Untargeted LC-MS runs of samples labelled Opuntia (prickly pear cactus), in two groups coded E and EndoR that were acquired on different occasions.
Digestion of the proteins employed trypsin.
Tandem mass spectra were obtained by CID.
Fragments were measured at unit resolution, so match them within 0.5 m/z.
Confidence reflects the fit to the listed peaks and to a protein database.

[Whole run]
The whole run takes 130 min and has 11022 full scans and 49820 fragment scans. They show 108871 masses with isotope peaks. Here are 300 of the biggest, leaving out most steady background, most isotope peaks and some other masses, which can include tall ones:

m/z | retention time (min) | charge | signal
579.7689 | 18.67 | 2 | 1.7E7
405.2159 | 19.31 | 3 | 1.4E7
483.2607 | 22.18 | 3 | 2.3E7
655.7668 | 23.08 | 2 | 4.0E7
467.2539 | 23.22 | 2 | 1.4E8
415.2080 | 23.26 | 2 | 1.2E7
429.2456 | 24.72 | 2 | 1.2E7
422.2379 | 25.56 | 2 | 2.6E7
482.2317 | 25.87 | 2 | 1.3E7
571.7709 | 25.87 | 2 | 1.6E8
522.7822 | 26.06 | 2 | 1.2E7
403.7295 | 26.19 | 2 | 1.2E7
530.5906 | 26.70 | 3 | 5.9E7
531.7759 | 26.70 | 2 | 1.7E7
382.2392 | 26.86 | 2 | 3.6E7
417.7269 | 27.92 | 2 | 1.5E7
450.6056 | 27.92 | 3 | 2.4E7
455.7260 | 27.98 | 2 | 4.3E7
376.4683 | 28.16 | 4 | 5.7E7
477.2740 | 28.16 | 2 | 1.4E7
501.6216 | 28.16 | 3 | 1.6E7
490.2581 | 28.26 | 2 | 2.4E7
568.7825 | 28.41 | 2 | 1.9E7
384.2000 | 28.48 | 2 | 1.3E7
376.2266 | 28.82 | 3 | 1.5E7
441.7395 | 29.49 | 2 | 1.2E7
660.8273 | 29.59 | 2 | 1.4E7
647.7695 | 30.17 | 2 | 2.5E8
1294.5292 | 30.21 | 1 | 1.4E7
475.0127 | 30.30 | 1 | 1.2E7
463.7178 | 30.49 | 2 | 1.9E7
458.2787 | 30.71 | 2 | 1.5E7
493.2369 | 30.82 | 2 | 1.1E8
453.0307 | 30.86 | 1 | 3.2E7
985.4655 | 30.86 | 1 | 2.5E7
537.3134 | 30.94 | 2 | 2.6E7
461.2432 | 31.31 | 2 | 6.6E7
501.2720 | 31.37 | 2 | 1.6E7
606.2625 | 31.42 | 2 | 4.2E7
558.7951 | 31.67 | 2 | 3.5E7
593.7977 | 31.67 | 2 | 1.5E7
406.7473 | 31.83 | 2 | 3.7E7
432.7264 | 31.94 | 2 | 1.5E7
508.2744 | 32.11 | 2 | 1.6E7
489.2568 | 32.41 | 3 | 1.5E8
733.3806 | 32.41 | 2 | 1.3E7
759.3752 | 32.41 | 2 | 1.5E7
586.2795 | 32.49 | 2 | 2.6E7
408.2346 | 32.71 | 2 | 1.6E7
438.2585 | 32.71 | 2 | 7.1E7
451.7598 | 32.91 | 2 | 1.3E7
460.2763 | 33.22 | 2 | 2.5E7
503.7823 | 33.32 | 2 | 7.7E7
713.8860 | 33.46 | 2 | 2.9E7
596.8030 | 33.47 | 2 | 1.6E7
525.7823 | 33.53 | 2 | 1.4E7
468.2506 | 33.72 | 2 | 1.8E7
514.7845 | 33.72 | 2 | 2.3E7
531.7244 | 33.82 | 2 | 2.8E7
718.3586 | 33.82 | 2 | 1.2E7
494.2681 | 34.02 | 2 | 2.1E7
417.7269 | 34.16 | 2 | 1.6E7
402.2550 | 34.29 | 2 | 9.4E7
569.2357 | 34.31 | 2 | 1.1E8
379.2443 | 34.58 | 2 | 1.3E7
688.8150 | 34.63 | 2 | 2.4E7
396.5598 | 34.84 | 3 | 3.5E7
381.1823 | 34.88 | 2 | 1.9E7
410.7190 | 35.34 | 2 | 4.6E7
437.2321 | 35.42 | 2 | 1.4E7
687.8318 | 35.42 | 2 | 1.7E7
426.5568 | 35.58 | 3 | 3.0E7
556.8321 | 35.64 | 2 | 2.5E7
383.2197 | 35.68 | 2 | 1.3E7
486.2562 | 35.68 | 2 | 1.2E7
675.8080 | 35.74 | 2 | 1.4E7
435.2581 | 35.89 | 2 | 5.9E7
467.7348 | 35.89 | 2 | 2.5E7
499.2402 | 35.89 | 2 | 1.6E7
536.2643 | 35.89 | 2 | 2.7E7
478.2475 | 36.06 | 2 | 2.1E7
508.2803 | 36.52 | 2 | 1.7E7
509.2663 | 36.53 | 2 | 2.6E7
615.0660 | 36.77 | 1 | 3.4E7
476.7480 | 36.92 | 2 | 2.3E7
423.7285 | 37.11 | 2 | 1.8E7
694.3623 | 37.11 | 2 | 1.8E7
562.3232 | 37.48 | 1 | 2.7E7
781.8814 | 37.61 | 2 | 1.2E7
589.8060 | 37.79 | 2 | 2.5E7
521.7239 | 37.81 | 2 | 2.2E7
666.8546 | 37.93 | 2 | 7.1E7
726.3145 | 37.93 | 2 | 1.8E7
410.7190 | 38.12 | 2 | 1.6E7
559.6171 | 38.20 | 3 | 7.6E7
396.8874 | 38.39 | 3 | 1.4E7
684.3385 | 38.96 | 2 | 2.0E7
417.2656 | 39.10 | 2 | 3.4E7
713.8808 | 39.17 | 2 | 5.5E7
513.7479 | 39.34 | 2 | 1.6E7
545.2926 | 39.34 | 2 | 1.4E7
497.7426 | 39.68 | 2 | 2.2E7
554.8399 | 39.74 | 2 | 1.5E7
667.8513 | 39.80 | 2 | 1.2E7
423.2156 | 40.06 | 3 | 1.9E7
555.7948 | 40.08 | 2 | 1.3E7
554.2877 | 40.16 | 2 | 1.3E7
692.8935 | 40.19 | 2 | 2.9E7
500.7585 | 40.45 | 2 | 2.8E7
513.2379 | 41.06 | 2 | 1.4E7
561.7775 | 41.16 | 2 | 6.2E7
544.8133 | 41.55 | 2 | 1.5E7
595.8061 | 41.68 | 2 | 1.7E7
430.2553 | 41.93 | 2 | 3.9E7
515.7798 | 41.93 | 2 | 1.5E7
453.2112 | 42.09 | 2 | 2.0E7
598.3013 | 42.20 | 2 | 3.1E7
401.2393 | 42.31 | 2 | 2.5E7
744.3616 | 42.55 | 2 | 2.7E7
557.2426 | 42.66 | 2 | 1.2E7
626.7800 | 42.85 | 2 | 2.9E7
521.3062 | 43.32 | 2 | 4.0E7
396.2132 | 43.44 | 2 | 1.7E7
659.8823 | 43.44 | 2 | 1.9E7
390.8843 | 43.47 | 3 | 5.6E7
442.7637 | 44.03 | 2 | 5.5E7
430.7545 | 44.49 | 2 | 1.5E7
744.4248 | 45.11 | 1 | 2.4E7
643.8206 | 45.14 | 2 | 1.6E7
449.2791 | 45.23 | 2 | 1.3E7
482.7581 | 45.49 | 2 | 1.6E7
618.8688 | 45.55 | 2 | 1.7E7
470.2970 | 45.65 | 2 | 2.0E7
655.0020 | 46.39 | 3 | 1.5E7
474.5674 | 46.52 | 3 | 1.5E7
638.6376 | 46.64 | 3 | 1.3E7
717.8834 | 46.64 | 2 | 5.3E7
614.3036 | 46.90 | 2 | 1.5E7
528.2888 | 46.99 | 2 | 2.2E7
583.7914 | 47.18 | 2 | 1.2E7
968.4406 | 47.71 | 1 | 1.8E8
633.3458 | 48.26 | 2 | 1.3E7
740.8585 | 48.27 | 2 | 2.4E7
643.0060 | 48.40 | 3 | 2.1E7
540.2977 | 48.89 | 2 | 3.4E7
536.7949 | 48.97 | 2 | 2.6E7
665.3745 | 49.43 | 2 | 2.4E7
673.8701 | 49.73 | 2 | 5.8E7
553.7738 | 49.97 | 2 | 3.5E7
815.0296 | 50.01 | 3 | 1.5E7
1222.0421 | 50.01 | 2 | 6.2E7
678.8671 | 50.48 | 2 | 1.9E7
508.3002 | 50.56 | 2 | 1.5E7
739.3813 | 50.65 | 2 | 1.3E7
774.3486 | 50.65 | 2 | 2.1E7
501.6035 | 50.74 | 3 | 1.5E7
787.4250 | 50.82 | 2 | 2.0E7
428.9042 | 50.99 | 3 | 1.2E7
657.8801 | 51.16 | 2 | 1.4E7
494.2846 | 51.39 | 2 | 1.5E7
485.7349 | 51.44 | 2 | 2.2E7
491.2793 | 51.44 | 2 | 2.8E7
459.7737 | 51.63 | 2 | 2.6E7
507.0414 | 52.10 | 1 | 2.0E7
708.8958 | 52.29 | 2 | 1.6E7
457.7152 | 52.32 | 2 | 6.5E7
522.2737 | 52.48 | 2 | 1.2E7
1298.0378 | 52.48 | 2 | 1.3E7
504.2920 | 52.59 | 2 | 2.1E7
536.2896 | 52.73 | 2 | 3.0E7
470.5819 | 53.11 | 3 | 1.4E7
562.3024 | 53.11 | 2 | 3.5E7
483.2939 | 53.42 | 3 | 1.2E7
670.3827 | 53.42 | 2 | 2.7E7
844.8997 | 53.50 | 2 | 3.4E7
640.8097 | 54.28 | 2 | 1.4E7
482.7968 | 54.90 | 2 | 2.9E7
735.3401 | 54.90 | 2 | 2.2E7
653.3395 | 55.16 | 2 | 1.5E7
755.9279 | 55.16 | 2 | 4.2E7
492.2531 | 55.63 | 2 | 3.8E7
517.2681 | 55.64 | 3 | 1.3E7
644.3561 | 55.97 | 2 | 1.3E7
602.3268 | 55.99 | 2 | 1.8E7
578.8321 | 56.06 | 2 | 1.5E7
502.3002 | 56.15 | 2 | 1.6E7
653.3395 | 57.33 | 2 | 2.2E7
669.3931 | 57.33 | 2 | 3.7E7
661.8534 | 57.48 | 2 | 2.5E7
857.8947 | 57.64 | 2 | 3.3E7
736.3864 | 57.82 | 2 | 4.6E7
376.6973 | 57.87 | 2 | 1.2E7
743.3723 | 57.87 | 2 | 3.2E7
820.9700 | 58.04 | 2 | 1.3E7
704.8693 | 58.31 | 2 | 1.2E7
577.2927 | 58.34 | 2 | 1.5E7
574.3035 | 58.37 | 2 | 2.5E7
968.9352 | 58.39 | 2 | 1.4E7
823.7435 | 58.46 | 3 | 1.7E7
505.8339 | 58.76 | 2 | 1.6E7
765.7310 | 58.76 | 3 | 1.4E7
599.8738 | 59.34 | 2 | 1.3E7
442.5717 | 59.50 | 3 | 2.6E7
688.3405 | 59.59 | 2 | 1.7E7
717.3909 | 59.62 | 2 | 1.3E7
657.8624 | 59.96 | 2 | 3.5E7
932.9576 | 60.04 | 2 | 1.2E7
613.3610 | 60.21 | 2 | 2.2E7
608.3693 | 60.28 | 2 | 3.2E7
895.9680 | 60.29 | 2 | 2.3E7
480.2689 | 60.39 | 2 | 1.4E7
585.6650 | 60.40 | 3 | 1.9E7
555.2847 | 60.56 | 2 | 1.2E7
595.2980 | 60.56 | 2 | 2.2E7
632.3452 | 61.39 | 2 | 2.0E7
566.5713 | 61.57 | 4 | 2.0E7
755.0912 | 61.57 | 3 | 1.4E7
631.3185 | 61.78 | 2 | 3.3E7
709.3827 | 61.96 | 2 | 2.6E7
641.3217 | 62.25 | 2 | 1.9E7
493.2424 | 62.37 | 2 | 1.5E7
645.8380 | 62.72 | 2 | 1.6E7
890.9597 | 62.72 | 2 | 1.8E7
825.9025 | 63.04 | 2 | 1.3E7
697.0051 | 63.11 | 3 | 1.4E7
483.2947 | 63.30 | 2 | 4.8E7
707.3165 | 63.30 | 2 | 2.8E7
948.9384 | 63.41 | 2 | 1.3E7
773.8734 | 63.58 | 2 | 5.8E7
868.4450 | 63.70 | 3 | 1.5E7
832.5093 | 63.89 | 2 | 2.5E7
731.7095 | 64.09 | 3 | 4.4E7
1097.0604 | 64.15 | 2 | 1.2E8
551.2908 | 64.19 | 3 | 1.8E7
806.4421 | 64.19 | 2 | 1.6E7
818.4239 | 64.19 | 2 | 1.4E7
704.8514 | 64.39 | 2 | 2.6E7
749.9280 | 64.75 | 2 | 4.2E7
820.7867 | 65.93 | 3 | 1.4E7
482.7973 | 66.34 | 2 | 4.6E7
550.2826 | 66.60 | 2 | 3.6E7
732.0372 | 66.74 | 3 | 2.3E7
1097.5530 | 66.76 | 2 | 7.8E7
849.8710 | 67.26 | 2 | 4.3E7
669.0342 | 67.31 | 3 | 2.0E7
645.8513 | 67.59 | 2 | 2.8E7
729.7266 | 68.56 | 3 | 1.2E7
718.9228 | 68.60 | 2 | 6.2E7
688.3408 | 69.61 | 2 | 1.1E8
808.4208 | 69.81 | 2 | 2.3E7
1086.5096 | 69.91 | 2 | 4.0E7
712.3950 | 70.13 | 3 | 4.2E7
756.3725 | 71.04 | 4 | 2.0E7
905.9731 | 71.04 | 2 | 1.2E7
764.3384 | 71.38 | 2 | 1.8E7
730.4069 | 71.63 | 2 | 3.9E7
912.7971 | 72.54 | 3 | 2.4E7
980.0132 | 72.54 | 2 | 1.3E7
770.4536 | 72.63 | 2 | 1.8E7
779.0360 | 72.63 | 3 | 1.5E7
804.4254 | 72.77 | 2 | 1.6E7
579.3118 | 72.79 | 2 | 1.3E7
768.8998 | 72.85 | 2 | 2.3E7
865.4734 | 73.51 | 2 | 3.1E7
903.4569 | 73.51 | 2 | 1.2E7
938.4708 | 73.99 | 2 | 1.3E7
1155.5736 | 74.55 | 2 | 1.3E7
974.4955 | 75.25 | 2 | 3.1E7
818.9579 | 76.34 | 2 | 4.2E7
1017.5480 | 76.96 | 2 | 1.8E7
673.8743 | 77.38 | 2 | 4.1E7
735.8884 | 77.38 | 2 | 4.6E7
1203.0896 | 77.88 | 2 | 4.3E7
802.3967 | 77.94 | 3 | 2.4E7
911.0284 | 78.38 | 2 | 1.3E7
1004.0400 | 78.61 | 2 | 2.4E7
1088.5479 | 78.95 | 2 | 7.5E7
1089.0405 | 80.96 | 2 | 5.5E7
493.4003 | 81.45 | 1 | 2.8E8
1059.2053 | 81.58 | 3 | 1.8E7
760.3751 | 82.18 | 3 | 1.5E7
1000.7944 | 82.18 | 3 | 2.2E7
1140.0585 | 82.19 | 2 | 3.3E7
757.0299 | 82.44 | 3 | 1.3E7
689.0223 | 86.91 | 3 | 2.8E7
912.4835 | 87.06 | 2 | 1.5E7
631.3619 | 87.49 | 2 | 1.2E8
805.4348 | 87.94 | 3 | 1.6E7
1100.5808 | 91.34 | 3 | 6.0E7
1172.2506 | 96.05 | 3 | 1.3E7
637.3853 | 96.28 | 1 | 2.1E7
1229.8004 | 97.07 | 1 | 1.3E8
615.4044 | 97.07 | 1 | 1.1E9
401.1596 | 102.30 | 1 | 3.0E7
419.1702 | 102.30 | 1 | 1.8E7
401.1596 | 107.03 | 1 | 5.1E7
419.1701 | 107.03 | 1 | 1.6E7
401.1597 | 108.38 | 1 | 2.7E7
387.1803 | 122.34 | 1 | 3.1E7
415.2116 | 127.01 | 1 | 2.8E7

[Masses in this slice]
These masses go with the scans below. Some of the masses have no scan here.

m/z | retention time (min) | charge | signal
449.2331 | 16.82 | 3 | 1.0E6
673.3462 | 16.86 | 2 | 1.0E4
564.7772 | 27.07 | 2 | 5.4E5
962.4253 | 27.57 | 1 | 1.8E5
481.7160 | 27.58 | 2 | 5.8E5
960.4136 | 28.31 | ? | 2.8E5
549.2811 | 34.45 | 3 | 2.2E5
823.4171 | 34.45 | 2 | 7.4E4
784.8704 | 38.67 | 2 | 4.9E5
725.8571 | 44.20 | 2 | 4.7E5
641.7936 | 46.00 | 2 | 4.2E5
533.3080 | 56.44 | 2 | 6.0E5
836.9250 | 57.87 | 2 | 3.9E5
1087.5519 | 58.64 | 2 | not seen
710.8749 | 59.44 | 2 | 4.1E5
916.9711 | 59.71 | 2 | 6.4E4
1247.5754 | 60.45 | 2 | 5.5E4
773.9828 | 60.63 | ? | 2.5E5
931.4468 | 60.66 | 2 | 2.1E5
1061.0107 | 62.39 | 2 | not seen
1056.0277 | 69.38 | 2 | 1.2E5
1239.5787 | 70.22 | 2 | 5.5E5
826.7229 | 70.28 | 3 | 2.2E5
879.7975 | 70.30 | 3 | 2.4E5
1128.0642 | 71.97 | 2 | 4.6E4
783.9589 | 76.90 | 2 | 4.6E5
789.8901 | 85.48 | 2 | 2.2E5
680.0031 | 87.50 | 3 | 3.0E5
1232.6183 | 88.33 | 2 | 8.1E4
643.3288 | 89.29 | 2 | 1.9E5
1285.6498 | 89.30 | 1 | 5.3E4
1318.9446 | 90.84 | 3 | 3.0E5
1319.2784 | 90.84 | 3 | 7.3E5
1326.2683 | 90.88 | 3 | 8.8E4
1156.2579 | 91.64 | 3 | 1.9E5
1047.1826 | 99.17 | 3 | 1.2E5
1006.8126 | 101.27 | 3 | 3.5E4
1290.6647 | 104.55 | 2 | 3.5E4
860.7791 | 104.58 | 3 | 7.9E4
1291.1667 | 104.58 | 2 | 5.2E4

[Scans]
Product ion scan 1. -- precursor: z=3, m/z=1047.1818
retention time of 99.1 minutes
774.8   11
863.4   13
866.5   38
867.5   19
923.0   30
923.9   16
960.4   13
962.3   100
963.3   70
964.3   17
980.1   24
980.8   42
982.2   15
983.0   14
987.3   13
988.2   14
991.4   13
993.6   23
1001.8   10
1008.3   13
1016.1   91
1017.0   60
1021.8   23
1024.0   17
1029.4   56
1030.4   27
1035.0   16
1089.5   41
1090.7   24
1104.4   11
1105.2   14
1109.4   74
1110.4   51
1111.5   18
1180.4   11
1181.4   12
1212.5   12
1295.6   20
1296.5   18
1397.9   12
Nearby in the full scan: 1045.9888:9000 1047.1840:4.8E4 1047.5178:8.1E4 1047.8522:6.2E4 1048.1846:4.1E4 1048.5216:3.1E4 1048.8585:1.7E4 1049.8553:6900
Possible sequences:
#1 GC(cam)NQQQFQIEQWLALDAFPYELIATR (prob. 90%)
Peaks accounted for: y8 at 962.3; y9 at 1109.4; y10 at 1180.4; y11 at 1295.6; y20²⁺ at 1212.5; b7 at 863.4; b8 at 991.4; b9 at 1104.4; b14²⁺ at 866.5; b15²⁺ at 923.0; b16²⁺ at 980.8; b17²⁺ at 1016.1; b18²⁺ at 1089.5; y8 iso1 at 963.3; y9 iso1 at 1110.4; y11 iso1 at 1296.5

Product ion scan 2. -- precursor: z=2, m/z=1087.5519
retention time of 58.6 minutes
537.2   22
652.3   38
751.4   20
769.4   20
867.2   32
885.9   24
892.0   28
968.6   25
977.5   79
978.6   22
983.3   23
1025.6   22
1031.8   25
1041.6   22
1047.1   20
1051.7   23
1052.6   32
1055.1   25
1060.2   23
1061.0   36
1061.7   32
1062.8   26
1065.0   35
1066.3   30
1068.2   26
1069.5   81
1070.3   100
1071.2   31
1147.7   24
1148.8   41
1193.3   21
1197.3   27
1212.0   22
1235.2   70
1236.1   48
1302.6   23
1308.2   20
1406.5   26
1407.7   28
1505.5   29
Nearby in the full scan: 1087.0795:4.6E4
Possible sequences:
#1 LVNDVGAVVNTDPEVN(deam)NYLK (prob. 55%)
#2 LVNDVGAVVNTDPEVNN(deam)YLK (prob. 25%)
The peaks do not settle the modification site.
Peaks accounted for under the best match: y4 at 537.2; y5 at 652.3; y8 at 977.5; y10 at 1193.3; y12 at 1406.5; y13 at 1505.5; b9 at 867.2; b12 at 1197.3; y6 or b8-NH3 at 751.4; y8 iso1 at 978.6; y12 iso1 at 1407.7

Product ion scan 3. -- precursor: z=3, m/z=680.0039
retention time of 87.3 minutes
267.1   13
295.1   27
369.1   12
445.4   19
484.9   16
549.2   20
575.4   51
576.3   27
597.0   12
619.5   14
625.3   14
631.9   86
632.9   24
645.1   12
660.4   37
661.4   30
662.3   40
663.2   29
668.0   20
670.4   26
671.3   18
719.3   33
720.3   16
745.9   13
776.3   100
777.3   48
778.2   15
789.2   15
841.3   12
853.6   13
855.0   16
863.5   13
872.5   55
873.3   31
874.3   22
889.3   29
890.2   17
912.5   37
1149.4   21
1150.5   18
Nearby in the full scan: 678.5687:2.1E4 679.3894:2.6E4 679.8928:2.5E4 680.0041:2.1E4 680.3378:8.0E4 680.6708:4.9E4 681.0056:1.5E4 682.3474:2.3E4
Possible sequences:
#1 FFPYYAFNVLGGLDTEGK (prob. 90%)
Peaks accounted for: y5 at 549.2; y6 at 662.3; y7 at 719.3; y8 at 776.3; y9 at 889.3; y9²⁺ at 445.4; y12²⁺ at 625.3; y16²⁺ at 872.5; b2 at 295.1; b6 at 789.2; b9 at 1149.4; b9²⁺ at 575.4; b10²⁺ at 631.9; b11²⁺ at 660.4; b15²⁺ at 853.6; y16-H2O²⁺ at 863.5; a2 at 267.1; y7 iso1 at 720.3; y8 iso1 at 777.3; y9 iso1 at 890.2; b9 iso1 at 1150.5

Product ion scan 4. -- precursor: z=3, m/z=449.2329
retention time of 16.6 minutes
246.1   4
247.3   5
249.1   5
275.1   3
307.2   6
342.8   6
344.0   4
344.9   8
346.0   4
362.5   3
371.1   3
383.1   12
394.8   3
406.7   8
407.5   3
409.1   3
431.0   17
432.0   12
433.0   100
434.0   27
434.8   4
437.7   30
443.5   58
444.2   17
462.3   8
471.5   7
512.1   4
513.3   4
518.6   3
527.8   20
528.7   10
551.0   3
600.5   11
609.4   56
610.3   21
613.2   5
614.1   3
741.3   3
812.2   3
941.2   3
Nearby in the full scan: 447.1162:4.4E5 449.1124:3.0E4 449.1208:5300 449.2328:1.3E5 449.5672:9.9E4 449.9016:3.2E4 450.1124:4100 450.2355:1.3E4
Possible sequences:
#1 KYIEAGATEHAR (prob. 99%)
Peaks accounted for: y2 at 246.1; y3 at 383.1; y4 at 512.1; y5 at 613.2; y5²⁺ at 307.2; y6²⁺ at 342.8; y7 at 741.3; y7²⁺ at 371.1; y8 at 812.2; y9²⁺ at 471.5; y10²⁺ at 527.8; y11²⁺ at 609.4; b10²⁺ at 551.0; y11-H2O²⁺ at 600.5; b2-NH3 at 275.1; y8²⁺ or y11³⁺ at 406.7; p-H2O³⁺ at 443.5

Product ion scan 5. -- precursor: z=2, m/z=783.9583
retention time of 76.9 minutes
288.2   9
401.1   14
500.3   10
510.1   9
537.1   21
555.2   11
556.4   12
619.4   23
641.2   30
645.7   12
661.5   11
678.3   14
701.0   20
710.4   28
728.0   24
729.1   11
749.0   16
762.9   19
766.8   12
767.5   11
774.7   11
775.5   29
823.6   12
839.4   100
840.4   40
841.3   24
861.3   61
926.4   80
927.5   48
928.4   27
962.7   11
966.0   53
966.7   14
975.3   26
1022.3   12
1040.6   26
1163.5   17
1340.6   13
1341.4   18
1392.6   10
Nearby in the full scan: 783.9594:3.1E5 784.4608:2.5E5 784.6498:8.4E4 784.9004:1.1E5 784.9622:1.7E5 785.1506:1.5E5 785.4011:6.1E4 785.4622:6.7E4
Possible sequences:
#1 LLGEDLSPELVILR (prob. 95%)
Peaks accounted for: y2 at 288.2; y3 at 401.1; y4 at 500.3; y7 at 839.4; y8 at 926.4; y12 at 1340.6; b6 at 641.2; b13 at 1392.6; b5-H2O at 510.1; p-H2O²⁺ at 774.7; y7 iso1 at 840.4; y8 iso1 at 927.5

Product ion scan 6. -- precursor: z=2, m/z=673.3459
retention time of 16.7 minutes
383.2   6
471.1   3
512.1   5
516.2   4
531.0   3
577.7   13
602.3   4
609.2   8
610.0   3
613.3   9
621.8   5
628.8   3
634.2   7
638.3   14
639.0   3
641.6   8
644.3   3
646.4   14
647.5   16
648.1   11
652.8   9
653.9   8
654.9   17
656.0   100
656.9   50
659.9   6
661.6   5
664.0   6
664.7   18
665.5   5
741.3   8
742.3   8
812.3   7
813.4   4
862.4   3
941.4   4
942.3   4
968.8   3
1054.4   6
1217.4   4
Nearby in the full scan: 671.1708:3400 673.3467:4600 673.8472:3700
The same neutral mass as scan 4, at another charge and at about the same time. Shared peaks include that scan's y3, y4, y5, y7, y8, y9²⁺ and y11²⁺.
Possible sequences:
#1 KYIEAGATEHAR (prob. 99%)
Peaks accounted for: y3 at 383.2; y4 at 512.1; y5 at 613.3; y7 at 741.3; y8 at 812.3; y9 at 941.4; y9²⁺ at 471.1; y10 at 1054.4; y11 at 1217.4; y11²⁺ at 609.2; b4-H2O at 516.2; b6-H2O at 644.3; a6 at 634.2; y8 iso1 at 813.4

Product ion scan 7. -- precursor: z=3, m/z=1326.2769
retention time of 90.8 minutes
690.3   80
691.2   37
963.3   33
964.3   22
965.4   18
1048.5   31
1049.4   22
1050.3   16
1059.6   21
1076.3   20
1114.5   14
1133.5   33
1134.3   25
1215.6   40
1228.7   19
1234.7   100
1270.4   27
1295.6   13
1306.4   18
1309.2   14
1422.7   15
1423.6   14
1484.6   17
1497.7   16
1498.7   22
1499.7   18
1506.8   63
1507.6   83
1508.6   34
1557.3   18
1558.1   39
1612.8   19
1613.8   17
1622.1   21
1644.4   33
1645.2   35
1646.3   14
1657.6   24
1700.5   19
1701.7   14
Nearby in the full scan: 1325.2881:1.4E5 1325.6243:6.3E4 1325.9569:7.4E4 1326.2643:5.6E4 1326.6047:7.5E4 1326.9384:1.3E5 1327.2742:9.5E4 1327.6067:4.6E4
Possible sequences:
#1 YLGPFSAQTPSYLTGEFPGDYGWDTAGLSADPEAFAR plus a sodium ion in place of a proton (+21.982 Da), site not determined (prob. 40%)
Peaks accounted for: y6 at 690.3; y9 at 963.3; y10 at 1076.3; y11 at 1133.5; y20²⁺ at 1048.5; y28²⁺ at 1506.8; y29²⁺ at 1557.3; y32²⁺ at 1700.5; b26²⁺ at 1422.7; b28²⁺ at 1507.6; b31²⁺ at 1644.4; y28-H2O²⁺ at 1497.7; b12-NH3 at 1295.6; b28-H2O²⁺ or a14 at 1498.7; y6 iso1 at 691.2; y9 iso1 at 964.3; y11 iso1 at 1134.3

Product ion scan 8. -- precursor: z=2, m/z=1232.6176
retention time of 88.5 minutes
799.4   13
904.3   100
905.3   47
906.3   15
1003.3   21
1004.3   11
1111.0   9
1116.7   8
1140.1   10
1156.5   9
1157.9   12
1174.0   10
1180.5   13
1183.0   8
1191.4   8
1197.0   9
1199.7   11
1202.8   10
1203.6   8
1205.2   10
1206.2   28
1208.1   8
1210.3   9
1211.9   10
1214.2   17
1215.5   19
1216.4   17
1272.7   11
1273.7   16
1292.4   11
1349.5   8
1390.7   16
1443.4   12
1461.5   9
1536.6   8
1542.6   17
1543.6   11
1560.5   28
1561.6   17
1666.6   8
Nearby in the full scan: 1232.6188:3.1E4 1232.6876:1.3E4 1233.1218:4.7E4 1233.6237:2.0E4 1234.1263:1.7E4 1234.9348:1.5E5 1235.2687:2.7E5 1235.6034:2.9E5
Possible sequences:
#1 LGSEITVVEFASDIVPTMDGEVR (prob. 60%)
Peaks accounted for: y8 at 904.3; y9 at 1003.3; y10 at 1116.7; y14 at 1536.6; b8 at 799.4; b14 at 1461.5; b15 at 1560.5; b12-H2O at 1215.5; b15-H2O at 1542.6; y8 iso1 at 905.3; y9 iso1 at 1004.3; b12-H2O iso1 at 1216.4; b15-H2O iso1 at 1543.6; b15 iso1 at 1561.6

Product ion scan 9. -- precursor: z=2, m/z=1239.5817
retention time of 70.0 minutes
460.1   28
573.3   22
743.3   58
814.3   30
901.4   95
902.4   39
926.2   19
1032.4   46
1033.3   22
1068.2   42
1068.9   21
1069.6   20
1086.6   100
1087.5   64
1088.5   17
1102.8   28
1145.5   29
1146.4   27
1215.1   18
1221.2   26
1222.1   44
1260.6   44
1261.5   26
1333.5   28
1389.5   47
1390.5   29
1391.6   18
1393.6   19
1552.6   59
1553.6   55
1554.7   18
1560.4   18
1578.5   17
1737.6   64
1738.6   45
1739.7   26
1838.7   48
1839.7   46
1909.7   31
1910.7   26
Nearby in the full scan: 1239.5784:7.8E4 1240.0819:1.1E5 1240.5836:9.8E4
Possible sequences:
#1 YGYNAATGQYEDLMSAGIIDPTK (prob. 99%)
Peaks accounted for: y4 at 460.1; y5 at 573.3; y7 at 743.3; y8 at 814.3; y9 at 901.4; y10 at 1032.4; y11 at 1145.5; y12 at 1260.6; y13 at 1389.5; y14 at 1552.6; y16 at 1737.6; y17 at 1838.7; y18 at 1909.7; b9 at 926.2; b12 at 1333.5; b14-NH3 at 1560.4; y9 iso1 at 902.4; y10 iso1 at 1033.3; y12 iso1 at 1261.5; y13 iso1 at 1390.5; y14 iso1 at 1553.6; y16 iso1 at 1738.6; y17 iso1 at 1839.7; y18 iso1 at 1910.7

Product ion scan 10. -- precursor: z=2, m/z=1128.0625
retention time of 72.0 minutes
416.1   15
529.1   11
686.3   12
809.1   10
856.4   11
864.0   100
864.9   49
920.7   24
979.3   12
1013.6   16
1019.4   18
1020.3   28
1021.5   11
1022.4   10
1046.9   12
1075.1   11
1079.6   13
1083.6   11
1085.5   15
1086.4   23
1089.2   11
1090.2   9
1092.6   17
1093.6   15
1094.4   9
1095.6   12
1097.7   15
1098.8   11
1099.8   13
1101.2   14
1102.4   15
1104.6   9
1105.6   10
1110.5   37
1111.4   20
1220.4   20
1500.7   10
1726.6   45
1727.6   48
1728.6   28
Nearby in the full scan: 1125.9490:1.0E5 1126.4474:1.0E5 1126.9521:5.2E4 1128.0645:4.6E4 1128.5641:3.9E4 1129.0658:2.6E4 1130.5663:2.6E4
Possible sequences:
#1 DNWLPEGPITIGVTSGASTPDK (prob. 90%)
Peaks accounted for: y11 at 1019.4; y16 at 1500.7; y18 at 1726.6; y18²⁺ at 864.0; y19²⁺ at 920.7; y20²⁺ at 1013.6; b3 at 416.1; b4 at 529.1; b10-H2O at 1105.6; a10 at 1095.6; y18 iso1 at 1727.6

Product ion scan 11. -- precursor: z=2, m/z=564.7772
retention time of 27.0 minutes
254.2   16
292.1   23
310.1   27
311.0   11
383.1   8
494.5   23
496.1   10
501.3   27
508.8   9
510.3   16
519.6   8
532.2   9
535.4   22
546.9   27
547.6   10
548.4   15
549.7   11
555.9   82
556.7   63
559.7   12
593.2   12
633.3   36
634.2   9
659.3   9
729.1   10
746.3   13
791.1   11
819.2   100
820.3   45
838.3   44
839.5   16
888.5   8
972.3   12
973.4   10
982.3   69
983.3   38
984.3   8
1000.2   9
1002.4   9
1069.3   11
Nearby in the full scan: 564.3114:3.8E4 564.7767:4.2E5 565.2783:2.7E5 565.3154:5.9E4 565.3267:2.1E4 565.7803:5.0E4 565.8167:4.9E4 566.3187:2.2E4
Possible sequences:
#1 RPESYWYK (prob. 99%)
Peaks accounted for: y2 at 310.1; y3 at 496.1; y4 at 659.3; y5 at 746.3; y7 at 972.3; b2 at 254.2; b3 at 383.1; b5 at 633.3; b6 at 819.2; b7 at 982.3; y2-H2O at 292.1; p-H2O²⁺ at 555.9; b5 iso1 at 634.2; b6 iso1 at 820.3; b7 iso1 at 983.3

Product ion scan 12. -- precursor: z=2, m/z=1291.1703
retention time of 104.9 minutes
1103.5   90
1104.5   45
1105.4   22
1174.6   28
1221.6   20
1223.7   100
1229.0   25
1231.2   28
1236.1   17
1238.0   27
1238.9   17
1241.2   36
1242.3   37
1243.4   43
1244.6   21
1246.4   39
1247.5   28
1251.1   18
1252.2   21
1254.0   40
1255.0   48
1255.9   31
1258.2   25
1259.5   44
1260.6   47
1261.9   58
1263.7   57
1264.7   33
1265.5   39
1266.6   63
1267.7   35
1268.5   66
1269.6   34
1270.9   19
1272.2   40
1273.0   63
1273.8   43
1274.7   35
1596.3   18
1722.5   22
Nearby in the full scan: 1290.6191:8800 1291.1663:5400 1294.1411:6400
Possible sequences:
#1 VTYVEDIAEGLESAPSALVGLFSGR selected as M+1 (prob. 40%)
Peaks accounted for: y11 at 1103.5; y12 at 1174.6; y13 at 1261.9; y24²⁺ at 1241.2; y11 iso1 at 1104.5

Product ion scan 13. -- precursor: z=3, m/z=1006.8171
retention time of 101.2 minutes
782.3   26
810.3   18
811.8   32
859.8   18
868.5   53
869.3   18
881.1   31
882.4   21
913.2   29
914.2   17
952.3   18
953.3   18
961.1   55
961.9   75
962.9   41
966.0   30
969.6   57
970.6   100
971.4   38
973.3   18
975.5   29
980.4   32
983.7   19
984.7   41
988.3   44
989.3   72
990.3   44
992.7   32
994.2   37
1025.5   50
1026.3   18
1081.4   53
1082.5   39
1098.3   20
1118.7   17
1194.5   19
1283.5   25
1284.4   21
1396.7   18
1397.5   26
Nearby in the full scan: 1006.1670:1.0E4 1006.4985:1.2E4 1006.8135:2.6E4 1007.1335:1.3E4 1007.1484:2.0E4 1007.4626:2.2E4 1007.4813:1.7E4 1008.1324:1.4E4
Possible sequences:
#1 IEDAIDQAIQWLDANQLAEVDEFEDK (prob. 90%)
Peaks accounted for: y6 at 782.3; y7 at 881.1; y9 at 1081.4; y10 at 1194.5; y14²⁺ at 811.8; y15²⁺ at 868.5; y16²⁺ at 961.9; y17²⁺ at 1025.5; b11 at 1283.5; b12 at 1396.7; b16²⁺ at 913.2; b17²⁺ or b9 at 969.6; y9 iso1 at 1082.5; b11 iso1 at 1284.4

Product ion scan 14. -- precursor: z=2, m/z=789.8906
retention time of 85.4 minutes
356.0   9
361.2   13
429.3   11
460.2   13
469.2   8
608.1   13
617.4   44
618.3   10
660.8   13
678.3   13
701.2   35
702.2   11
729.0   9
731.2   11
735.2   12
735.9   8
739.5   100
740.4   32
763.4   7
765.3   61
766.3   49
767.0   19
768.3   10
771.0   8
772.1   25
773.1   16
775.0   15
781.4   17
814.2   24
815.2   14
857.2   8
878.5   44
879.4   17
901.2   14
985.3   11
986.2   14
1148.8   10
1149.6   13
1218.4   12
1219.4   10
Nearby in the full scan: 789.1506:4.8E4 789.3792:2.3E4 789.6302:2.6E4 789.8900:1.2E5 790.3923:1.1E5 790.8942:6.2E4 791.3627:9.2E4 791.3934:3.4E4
Possible sequences:
#1 (pyro)-QFSPEEISSMVLTK (prob. 99%)
Peaks accounted for: y3 at 361.2; y4 at 460.2; y6 at 678.3; y7 at 765.3; y8 at 878.5; y11²⁺ at 617.4; y12²⁺ at 660.8; b6 at 701.2; b7 at 814.2; b8 at 901.2; b11 at 1218.4; b6 iso1 at 702.2; b7 iso1 at 815.2; y8 iso1 at 879.4; b11 iso1 at 1219.4

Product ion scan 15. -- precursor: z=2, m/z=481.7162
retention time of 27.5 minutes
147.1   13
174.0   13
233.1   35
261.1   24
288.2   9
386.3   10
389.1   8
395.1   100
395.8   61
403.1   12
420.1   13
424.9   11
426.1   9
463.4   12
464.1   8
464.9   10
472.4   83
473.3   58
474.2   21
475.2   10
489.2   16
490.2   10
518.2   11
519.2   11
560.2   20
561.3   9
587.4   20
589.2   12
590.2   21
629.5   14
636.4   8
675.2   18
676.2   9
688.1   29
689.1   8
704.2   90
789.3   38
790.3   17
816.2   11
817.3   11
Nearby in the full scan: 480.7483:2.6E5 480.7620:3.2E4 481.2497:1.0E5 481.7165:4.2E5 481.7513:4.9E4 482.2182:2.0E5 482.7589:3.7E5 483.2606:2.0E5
Possible sequences:
#1 (ac)-MNDADVQK (prob. 99%)
Peaks accounted for: y1 at 147.1; y4 at 489.2; y5 at 560.2; y6 at 675.2; y7 at 789.3; y7²⁺ at 395.1; b1 at 174.0; b2 at 288.2; b3 at 403.1; b5 at 589.2; b6 at 688.1; b7 at 816.2; p-H2O²⁺ at 472.4; y5 iso1 at 561.3; y6 iso1 at 676.2; b6 iso1 at 689.1; y7 iso1 at 790.3

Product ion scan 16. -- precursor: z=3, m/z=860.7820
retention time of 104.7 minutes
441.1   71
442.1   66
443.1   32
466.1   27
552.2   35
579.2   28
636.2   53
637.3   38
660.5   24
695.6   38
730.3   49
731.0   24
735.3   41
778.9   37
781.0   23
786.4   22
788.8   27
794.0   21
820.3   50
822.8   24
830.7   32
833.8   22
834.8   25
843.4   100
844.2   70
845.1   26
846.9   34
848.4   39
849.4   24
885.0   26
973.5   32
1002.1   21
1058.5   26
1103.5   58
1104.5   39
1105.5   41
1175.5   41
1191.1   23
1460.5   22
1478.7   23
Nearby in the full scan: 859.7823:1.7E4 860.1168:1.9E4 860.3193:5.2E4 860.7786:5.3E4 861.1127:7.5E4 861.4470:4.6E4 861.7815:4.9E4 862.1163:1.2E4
Possible sequences:
#1 VTYVEDIAEGLESAPSALVGLFSGR (prob. 90%)
Peaks accounted for: y4 at 466.1; y5 at 579.2; y6 at 636.2; y7 at 735.3; y8 at 848.4; y11 at 1103.5; y11²⁺ at 552.2; y14²⁺ at 695.6; y16²⁺ at 781.0; b7 at 820.3; b12²⁺ at 660.5; b21²⁺ at 1058.5; b23²⁺ at 1175.5; b14-H2O²⁺ at 730.3; b15-H2O²⁺ at 778.9; b16-H2O²⁺ or b16-NH3²⁺ at 822.8; y8 iso1 at 849.4; y11 iso1 at 1104.5

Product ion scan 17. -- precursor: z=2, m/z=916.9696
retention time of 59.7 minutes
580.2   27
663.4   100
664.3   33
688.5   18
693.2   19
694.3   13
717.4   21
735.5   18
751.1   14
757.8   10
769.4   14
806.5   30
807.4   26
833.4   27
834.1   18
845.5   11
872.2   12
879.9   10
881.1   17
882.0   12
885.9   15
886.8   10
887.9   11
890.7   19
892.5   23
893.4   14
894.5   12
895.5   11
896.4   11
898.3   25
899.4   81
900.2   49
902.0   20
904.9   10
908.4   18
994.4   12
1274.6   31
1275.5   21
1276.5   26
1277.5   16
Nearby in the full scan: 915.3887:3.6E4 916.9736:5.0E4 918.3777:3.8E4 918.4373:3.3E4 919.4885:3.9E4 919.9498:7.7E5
Possible sequences:
#1 MIEANPGNSLLLGNYAR (prob. 90%)
Peaks accounted for: y5 at 580.2; y6 at 693.2; y7 at 806.5; y12 at 1274.6; b9-H2O at 896.4; y12 iso1 at 1275.5

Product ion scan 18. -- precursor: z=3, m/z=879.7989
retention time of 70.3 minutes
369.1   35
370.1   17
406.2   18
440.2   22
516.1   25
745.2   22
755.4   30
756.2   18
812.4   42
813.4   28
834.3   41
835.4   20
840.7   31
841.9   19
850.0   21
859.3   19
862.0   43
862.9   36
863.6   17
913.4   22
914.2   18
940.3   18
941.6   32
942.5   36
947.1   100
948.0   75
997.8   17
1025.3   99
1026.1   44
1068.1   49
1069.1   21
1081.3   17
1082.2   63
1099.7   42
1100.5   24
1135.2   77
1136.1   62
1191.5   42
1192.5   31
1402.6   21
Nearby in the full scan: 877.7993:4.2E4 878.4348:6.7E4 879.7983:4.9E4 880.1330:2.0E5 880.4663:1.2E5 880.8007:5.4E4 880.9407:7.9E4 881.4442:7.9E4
Possible sequences:
#1 SSTSLLGVPLGHNSSFLQGPAFAPPR (prob. 90%)
Peaks accounted for: y3 at 369.1; y4 at 440.2; y7 at 755.4; y8 at 812.4; y14²⁺ at 745.2; y18²⁺ at 947.1; y20²⁺ at 1025.3; y21²⁺ at 1081.3; b18²⁺ at 913.4; b22²⁺ at 1099.7; b23²⁺ at 1135.2; y7 iso1 at 756.2

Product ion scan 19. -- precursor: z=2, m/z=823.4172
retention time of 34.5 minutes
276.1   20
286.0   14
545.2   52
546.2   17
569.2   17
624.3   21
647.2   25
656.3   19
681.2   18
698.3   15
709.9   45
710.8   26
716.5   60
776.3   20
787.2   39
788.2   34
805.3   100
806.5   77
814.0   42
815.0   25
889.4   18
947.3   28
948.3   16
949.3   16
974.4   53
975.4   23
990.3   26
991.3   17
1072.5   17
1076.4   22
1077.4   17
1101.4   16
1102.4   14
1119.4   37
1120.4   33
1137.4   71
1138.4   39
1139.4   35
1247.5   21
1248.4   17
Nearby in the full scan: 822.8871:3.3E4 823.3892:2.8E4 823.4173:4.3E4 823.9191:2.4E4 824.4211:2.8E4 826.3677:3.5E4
Possible sequences:
#1 VDAIKETLENEEQK (prob. 99%)
Peaks accounted for: y5 at 647.2; y6 at 776.3; y7 at 889.4; y8 at 990.3; y9 at 1119.4; y10 at 1247.5; y10²⁺ at 624.3; y12²⁺ at 716.5; b3 at 286.0; b6 at 656.3; y9-H2O at 1101.4; p-H2O²⁺ at 814.0; y8 iso1 at 991.3; y10 iso1 at 1248.4

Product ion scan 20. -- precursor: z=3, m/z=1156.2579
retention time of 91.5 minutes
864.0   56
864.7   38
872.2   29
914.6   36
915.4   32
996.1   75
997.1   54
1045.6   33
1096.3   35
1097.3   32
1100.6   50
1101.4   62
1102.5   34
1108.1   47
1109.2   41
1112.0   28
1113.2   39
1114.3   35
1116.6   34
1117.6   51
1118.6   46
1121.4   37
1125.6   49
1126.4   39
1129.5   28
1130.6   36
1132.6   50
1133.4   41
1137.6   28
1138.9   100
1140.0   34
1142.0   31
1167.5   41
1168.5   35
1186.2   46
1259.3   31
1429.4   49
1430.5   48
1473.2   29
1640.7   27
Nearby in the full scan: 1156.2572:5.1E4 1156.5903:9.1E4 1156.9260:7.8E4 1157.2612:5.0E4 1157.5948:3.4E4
Possible sequences:
#1 VLVSYIEEYAPIVYTPTVGLVC(cam)QNYSGLYR (prob. 90%)
Peaks accounted for: y7 at 872.2; y15²⁺ at 864.0; y16²⁺ at 914.6; y17²⁺ at 996.1; y18²⁺ at 1045.6; y21²⁺ at 1186.2; b10 at 1167.5; b10 iso1 at 1168.5

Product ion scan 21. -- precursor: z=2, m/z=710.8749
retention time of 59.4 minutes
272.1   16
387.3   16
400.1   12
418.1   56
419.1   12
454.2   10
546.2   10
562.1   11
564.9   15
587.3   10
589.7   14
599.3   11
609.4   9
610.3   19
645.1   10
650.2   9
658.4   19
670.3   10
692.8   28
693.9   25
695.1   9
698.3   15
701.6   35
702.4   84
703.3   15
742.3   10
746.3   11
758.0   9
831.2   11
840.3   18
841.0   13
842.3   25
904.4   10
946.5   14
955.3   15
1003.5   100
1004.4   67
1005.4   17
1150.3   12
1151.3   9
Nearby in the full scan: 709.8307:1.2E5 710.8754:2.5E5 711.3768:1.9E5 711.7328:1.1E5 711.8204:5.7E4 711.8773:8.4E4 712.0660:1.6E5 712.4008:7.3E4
Possible sequences:
#1 DSNTPTFATVVLR (prob. 99%)
Peaks accounted for: y3 at 387.3; y5 at 587.3; y6 at 658.4; y9 at 1003.5; b4 at 418.1; b4-H2O at 400.1; b6-NH3 at 599.3; b7-NH3 at 746.3; p-H2O²⁺ at 701.6; b4 iso1 at 419.1; y9 iso1 at 1004.4

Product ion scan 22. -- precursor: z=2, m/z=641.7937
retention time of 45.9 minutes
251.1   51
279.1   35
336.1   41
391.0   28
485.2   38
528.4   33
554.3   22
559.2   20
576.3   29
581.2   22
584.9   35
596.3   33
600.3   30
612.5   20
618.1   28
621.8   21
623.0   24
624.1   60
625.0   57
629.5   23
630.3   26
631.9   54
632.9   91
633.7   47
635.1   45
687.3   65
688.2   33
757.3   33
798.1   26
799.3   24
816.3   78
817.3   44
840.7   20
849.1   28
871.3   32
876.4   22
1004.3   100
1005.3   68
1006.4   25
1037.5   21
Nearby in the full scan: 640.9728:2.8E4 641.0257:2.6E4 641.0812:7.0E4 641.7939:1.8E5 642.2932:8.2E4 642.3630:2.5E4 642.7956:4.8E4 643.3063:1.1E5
Possible sequences:
#1 MFGMESDPAAVK (prob. 99%)
Peaks accounted for: y5 at 485.2; y6 at 600.3; y7 at 687.3; y8 at 816.3; y10 at 1004.3; y11²⁺ at 576.3; b2 at 279.1; b3 at 336.1; b5 at 596.3; b7 at 798.1; b10 at 1037.5; a2 at 251.1; p-H2O²⁺ at 632.9; y7 iso1 at 688.2; y8 iso1 at 817.3; y10 iso1 at 1005.3

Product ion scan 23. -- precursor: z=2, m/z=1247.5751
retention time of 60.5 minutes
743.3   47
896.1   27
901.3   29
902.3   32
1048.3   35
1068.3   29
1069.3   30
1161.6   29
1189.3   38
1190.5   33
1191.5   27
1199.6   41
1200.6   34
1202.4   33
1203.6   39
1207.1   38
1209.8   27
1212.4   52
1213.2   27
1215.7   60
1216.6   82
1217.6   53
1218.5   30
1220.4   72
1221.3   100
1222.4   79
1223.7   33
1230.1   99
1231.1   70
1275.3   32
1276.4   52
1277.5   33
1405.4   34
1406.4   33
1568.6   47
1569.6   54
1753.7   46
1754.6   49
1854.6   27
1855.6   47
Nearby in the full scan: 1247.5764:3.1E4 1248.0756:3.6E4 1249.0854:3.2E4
Relative to scan 9, the neutral mass is about 15.99 Da heavier. Shared peaks include scan 9's y7 and y9. Moved by the same mass: that scan's y10 to 1048.3, y11 to 1161.6, y12 to 1276.4, y13 to 1405.4, y14 to 1568.6.
Possible sequences:
#1 YGYNAATGQYEDLM(ox)SAGIIDPTK (prob. 90%)
Peaks accounted for: y7 at 743.3; y9 at 901.3; y10 at 1048.3; y11 at 1161.6; y12 at 1276.4; y13 at 1405.4; y14 at 1568.6; y16 at 1753.7; y17 at 1854.6; y12 iso1 at 1277.5; y13 iso1 at 1406.4; y14 iso1 at 1569.6; y16 iso1 at 1754.6

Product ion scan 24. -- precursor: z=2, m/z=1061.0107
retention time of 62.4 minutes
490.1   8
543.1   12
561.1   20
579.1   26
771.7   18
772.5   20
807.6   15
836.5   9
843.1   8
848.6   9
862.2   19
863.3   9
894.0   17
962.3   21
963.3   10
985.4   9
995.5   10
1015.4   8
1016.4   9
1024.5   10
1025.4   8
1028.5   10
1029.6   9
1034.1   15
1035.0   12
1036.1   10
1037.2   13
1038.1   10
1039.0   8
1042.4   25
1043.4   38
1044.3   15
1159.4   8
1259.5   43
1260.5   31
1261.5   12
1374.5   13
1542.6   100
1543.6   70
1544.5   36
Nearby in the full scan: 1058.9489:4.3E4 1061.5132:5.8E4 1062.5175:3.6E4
Possible sequences:
#1 SSFDAAPADPTVDLNMQLTK (prob. 90%)
Peaks accounted for: y8 at 962.3; y11 at 1259.5; y12 at 1374.5; y14 at 1542.6; y14²⁺ at 771.7; y15²⁺ at 807.6; y16²⁺ at 843.1; b6 at 579.1; b9 at 862.2; b12 at 1159.4; b5-H2O at 490.1; b6-H2O at 561.1; b9 iso1 at 863.3; y8 iso1 at 963.3; y11 iso1 at 1260.5; y14 iso1 at 1543.6

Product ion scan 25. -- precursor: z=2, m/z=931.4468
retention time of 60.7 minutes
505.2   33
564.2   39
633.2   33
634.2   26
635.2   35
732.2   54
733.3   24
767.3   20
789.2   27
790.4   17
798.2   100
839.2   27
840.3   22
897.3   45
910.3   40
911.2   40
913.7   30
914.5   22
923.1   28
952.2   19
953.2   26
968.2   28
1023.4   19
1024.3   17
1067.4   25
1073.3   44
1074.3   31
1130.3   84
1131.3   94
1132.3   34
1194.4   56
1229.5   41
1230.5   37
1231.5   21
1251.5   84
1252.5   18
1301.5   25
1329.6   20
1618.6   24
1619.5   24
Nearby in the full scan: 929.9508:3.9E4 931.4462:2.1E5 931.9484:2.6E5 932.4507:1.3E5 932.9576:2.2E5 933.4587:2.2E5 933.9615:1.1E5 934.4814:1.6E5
Possible sequences:
#1 AADLYVVGYADTYTDPK (prob. 90%)
Peaks accounted for: y7 at 839.2; y8 at 910.3; y9 at 1073.3; y10 at 1130.3; y11 at 1229.5; b6 at 633.2; b7 at 732.2; b8 at 789.2; b9 at 952.2; b10 at 1023.4; b15 at 1618.6; b7 iso1 at 733.3; b8 iso1 at 790.4; y9 iso1 at 1074.3; y11 iso1 at 1230.5; b15 iso1 at 1619.5

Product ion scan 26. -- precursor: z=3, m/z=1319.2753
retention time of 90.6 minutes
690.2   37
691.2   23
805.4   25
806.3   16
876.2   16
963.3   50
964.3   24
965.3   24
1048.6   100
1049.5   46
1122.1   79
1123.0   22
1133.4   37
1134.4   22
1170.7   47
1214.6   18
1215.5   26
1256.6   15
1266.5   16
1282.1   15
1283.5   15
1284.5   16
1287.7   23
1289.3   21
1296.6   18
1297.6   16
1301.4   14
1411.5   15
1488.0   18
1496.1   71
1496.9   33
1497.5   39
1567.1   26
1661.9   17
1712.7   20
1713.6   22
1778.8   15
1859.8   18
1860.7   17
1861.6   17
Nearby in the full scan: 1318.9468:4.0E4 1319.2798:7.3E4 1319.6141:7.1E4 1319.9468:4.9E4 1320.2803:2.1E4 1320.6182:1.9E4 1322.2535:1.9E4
Possible sequences:
#1 YLGPFSAQTPSYLTGEFPGDYGWDTAGLSADPEAFAR selected as M+1 (prob. 90%)
Peaks accounted for: y6 at 690.2; y7 at 805.4; y8 at 876.2; y9 at 963.3; y11 at 1133.4; y20²⁺ at 1048.6; y21²⁺ at 1122.1; y23²⁺ at 1215.5; y28²⁺ at 1496.1; b9 at 965.3; b16 at 1712.7; b17 at 1859.8; b26²⁺ at 1411.5; b28²⁺ at 1496.9; y24-H2O²⁺ at 1256.6; a12 at 1284.5; b30-H2O²⁺ or b30-NH3²⁺ at 1567.1; y7 iso1 at 806.3; y9 iso1 at 964.3; y11 iso1 at 1134.4; b16 iso1 at 1713.6; b17 iso1 at 1860.7

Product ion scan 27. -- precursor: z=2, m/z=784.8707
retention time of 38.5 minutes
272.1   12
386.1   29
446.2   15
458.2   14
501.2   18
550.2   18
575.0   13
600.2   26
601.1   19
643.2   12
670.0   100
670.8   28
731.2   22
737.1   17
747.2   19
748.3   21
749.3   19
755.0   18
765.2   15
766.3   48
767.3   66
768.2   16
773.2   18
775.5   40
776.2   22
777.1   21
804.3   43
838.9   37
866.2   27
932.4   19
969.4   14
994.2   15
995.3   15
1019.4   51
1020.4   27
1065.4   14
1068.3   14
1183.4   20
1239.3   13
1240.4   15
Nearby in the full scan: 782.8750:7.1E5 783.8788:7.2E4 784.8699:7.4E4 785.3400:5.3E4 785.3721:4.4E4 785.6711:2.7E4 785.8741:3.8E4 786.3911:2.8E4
Possible sequences:
#1 TEVGYSQGFVDNPR (prob. 99%)
Peaks accounted for: y2 at 272.1; y3 at 386.1; y4 at 501.2; y5 at 600.2; y7 at 804.3; y8 at 932.4; y9 at 1019.4; y12²⁺ at 670.0; b5 at 550.2; b7 at 765.2; b9 at 969.4; b10 at 1068.3; b11 at 1183.4; y6 or b7-H2O at 747.2; p-H2O²⁺ at 775.5; y9 iso1 at 1020.4

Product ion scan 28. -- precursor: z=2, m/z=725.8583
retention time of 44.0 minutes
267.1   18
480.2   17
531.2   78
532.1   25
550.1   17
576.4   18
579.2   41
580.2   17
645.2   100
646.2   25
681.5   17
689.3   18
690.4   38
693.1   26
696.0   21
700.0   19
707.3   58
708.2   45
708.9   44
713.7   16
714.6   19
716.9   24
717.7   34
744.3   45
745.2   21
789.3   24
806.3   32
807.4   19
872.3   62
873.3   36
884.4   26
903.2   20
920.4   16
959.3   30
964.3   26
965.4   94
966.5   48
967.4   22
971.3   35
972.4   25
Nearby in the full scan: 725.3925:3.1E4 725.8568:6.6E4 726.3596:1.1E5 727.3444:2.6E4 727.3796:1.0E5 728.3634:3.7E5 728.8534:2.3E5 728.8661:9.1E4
Possible sequences:
#1 FFGQVQVNPDGSR (prob. 99%)
Peaks accounted for: y5 at 531.2; y6 at 645.2; y7 at 744.3; y8 at 872.3; y9 at 971.3; y10²⁺ at 550.1; b4 at 480.2; b5 at 579.2; b6 at 707.3; b7 at 806.3; b8 at 920.4; b6-H2O at 689.3; b7-NH3 at 789.3; a2 at 267.1; p-H2O²⁺ at 716.9; p-NH3²⁺ at 717.7; y5 iso1 at 532.1; b5 iso1 at 580.2; y6 iso1 at 646.2; y7 iso1 at 745.2; b7 iso1 at 807.4; y8 iso1 at 873.3; y9 iso1 at 972.4

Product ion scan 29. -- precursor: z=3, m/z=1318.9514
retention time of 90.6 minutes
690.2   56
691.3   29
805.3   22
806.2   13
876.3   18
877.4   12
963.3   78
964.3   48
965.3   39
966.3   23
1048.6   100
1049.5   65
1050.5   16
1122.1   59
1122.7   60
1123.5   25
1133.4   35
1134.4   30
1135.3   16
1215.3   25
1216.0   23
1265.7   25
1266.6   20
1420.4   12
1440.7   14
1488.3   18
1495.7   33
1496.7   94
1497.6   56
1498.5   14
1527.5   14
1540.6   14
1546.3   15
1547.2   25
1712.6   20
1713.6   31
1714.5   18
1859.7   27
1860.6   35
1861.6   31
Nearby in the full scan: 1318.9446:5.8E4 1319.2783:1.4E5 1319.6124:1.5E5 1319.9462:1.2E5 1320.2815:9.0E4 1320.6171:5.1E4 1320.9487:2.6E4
Possible sequences:
#1 YLGPFSAQTPSYLTGEFPGDYGWDTAGLSADPEAFAR (prob. 90%)
Peaks accounted for: y6 at 690.2; y7 at 805.3; y8 at 876.3; y9 at 963.3; y11 at 1133.4; y14 at 1420.4; y20²⁺ at 1048.6; y21²⁺ at 1122.1; y23²⁺ at 1215.3; y24²⁺ at 1265.7; y28²⁺ at 1495.7; y29²⁺ at 1546.3; b16 at 1712.6; b17 at 1859.7; b28²⁺ at 1496.7; b29²⁺ at 1540.6; y6 iso1 at 691.3; y7 iso1 at 806.2; y8 iso1 at 877.4; y9 iso1 at 964.3; y11 iso1 at 1134.4; b17 iso1 at 1860.6

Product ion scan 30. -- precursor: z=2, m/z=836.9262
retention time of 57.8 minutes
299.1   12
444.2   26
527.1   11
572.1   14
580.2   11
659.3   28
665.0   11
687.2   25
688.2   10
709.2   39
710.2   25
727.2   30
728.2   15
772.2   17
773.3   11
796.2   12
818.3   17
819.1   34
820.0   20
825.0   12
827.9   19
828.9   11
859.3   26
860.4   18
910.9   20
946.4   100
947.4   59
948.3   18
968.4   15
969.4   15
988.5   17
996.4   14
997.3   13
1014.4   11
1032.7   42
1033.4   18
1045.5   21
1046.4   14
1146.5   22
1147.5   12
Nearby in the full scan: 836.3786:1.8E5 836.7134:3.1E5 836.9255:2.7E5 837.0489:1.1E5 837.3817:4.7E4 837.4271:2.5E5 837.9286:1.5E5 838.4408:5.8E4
Possible sequences:
#1 YYAETVSSLNDVLAK (prob. 90%)
Peaks accounted for: y6 at 659.3; y7 at 772.2; y8 at 859.3; y9 at 946.4; y10 at 1045.5; y11 at 1146.5; b4 at 527.1; b6 at 727.2; b9 at 1014.4; b6-H2O at 709.2; b7-H2O at 796.2; b9-H2O at 996.4; a2 at 299.1; p-H2O²⁺ at 827.9; b6 iso1 at 728.2; y7 iso1 at 773.3; y8 iso1 at 860.4; y9 iso1 at 947.4; y10 iso1 at 1046.4; y11 iso1 at 1147.5

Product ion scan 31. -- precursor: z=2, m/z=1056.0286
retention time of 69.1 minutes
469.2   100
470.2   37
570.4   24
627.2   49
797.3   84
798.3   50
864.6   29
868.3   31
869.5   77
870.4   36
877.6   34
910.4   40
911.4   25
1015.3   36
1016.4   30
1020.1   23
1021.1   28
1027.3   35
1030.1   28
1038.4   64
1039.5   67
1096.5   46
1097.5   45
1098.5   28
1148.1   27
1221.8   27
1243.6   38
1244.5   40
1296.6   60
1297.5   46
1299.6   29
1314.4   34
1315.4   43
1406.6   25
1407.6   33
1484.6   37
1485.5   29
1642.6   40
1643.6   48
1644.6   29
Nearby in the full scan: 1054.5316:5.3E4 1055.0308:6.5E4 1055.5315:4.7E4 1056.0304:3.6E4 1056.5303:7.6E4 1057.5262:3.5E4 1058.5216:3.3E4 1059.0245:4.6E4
Possible sequences:
#1 NYLDAQYFGEIGIGTPPQK (prob. 99%)
Peaks accounted for: y4 at 469.2; y5 at 570.4; y6 at 627.2; y8 at 797.3; y9 at 910.4; y10 at 1039.5; y11 at 1096.5; y12 at 1243.6; y13 at 1406.6; b7 at 868.3; b8 at 1015.3; b11 at 1314.4; b13 at 1484.6; b15 at 1642.6; y4 iso1 at 470.2; y8 iso1 at 798.3; y9 iso1 at 911.4; b13 iso1 at 1485.5; b15 iso1 at 1643.6

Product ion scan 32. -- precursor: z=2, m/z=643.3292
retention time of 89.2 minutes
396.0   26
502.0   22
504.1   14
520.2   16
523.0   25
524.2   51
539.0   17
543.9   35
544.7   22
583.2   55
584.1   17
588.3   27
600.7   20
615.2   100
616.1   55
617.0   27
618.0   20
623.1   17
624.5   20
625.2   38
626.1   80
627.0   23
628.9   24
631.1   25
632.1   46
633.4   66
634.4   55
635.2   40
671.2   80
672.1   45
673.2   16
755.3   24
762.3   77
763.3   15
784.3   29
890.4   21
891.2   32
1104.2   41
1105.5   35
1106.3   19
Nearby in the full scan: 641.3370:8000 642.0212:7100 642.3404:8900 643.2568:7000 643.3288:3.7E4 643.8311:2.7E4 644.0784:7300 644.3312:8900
Possible sequences:
#1 AGMELLFQTIY (prob. 98%)
Peaks accounted for: y3 at 396.0; y4 at 524.2; y5 at 671.2; y6 at 784.3; b6 at 615.2; b7 at 762.3; b8 at 890.4; y5 iso1 at 672.1; b7 iso1 at 763.3

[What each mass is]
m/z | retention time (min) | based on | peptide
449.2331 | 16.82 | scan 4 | KYIEAGATEHAR
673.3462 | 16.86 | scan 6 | KYIEAGATEHAR
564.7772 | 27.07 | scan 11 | RPESYWYK
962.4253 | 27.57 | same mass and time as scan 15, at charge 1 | (ac)-MNDADVQK
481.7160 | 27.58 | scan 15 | (ac)-MNDADVQK
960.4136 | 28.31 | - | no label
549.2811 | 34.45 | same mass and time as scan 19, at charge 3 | VDAIKETLENEEQK
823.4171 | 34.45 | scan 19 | VDAIKETLENEEQK
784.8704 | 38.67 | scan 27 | TEVGYSQGFVDNPR
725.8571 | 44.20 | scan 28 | FFGQVQVNPDGSR
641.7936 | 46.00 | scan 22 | MFGMESDPAAVK
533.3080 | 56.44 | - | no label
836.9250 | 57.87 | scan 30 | YYAETVSSLNDVLAK
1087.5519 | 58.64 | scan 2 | LVNDVGAVVNTDPEVN(deam)NYLK (site uncertain)
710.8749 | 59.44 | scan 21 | DSNTPTFATVVLR
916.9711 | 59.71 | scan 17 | MIEANPGNSLLLGNYAR
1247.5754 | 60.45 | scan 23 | YGYNAATGQYEDLM(ox)SAGIIDPTK
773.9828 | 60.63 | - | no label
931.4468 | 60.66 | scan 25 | AADLYVVGYADTYTDPK
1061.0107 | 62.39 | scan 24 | SSFDAAPADPTVDLNMQLTK
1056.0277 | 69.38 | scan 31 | NYLDAQYFGEIGIGTPPQK
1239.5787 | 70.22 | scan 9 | YGYNAATGQYEDLMSAGIIDPTK
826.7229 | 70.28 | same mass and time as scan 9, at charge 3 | YGYNAATGQYEDLMSAGIIDPTK
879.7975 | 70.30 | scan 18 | SSTSLLGVPLGHNSSFLQGPAFAPPR
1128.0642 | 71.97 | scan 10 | DNWLPEGPITIGVTSGASTPDK
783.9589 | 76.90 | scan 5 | LLGEDLSPELVILR
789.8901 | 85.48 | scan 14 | (pyro)-QFSPEEISSMVLTK
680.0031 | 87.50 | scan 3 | FFPYYAFNVLGGLDTEGK
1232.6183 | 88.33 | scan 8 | LGSEITVVEFASDIVPTMDGEVR (uncertain)
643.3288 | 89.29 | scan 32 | AGMELLFQTIY
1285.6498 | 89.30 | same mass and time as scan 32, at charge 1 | AGMELLFQTIY
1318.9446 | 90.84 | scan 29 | YLGPFSAQTPSYLTGEFPGDYGWDTAGLSADPEAFAR
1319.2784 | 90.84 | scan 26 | YLGPFSAQTPSYLTGEFPGDYGWDTAGLSADPEAFAR selected as M+1
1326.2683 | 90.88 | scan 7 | YLGPFSAQTPSYLTGEFPGDYGWDTAGLSADPEAFAR + a sodium ion in place of a proton (+21.982 Da) (site open) (only a guess)
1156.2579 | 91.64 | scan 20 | VLVSYIEEYAPIVYTPTVGLVC(cam)QNYSGLYR
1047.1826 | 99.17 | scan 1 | GC(cam)NQQQFQIEQWLALDAFPYELIATR
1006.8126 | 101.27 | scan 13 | IEDAIDQAIQWLDANQLAEVDEFEDK
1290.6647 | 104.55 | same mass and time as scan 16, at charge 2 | VTYVEDIAEGLESAPSALVGLFSGR
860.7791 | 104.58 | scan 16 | VTYVEDIAEGLESAPSALVGLFSGR
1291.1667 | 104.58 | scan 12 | VTYVEDIAEGLESAPSALVGLFSGR selected as M+1 (only a guess)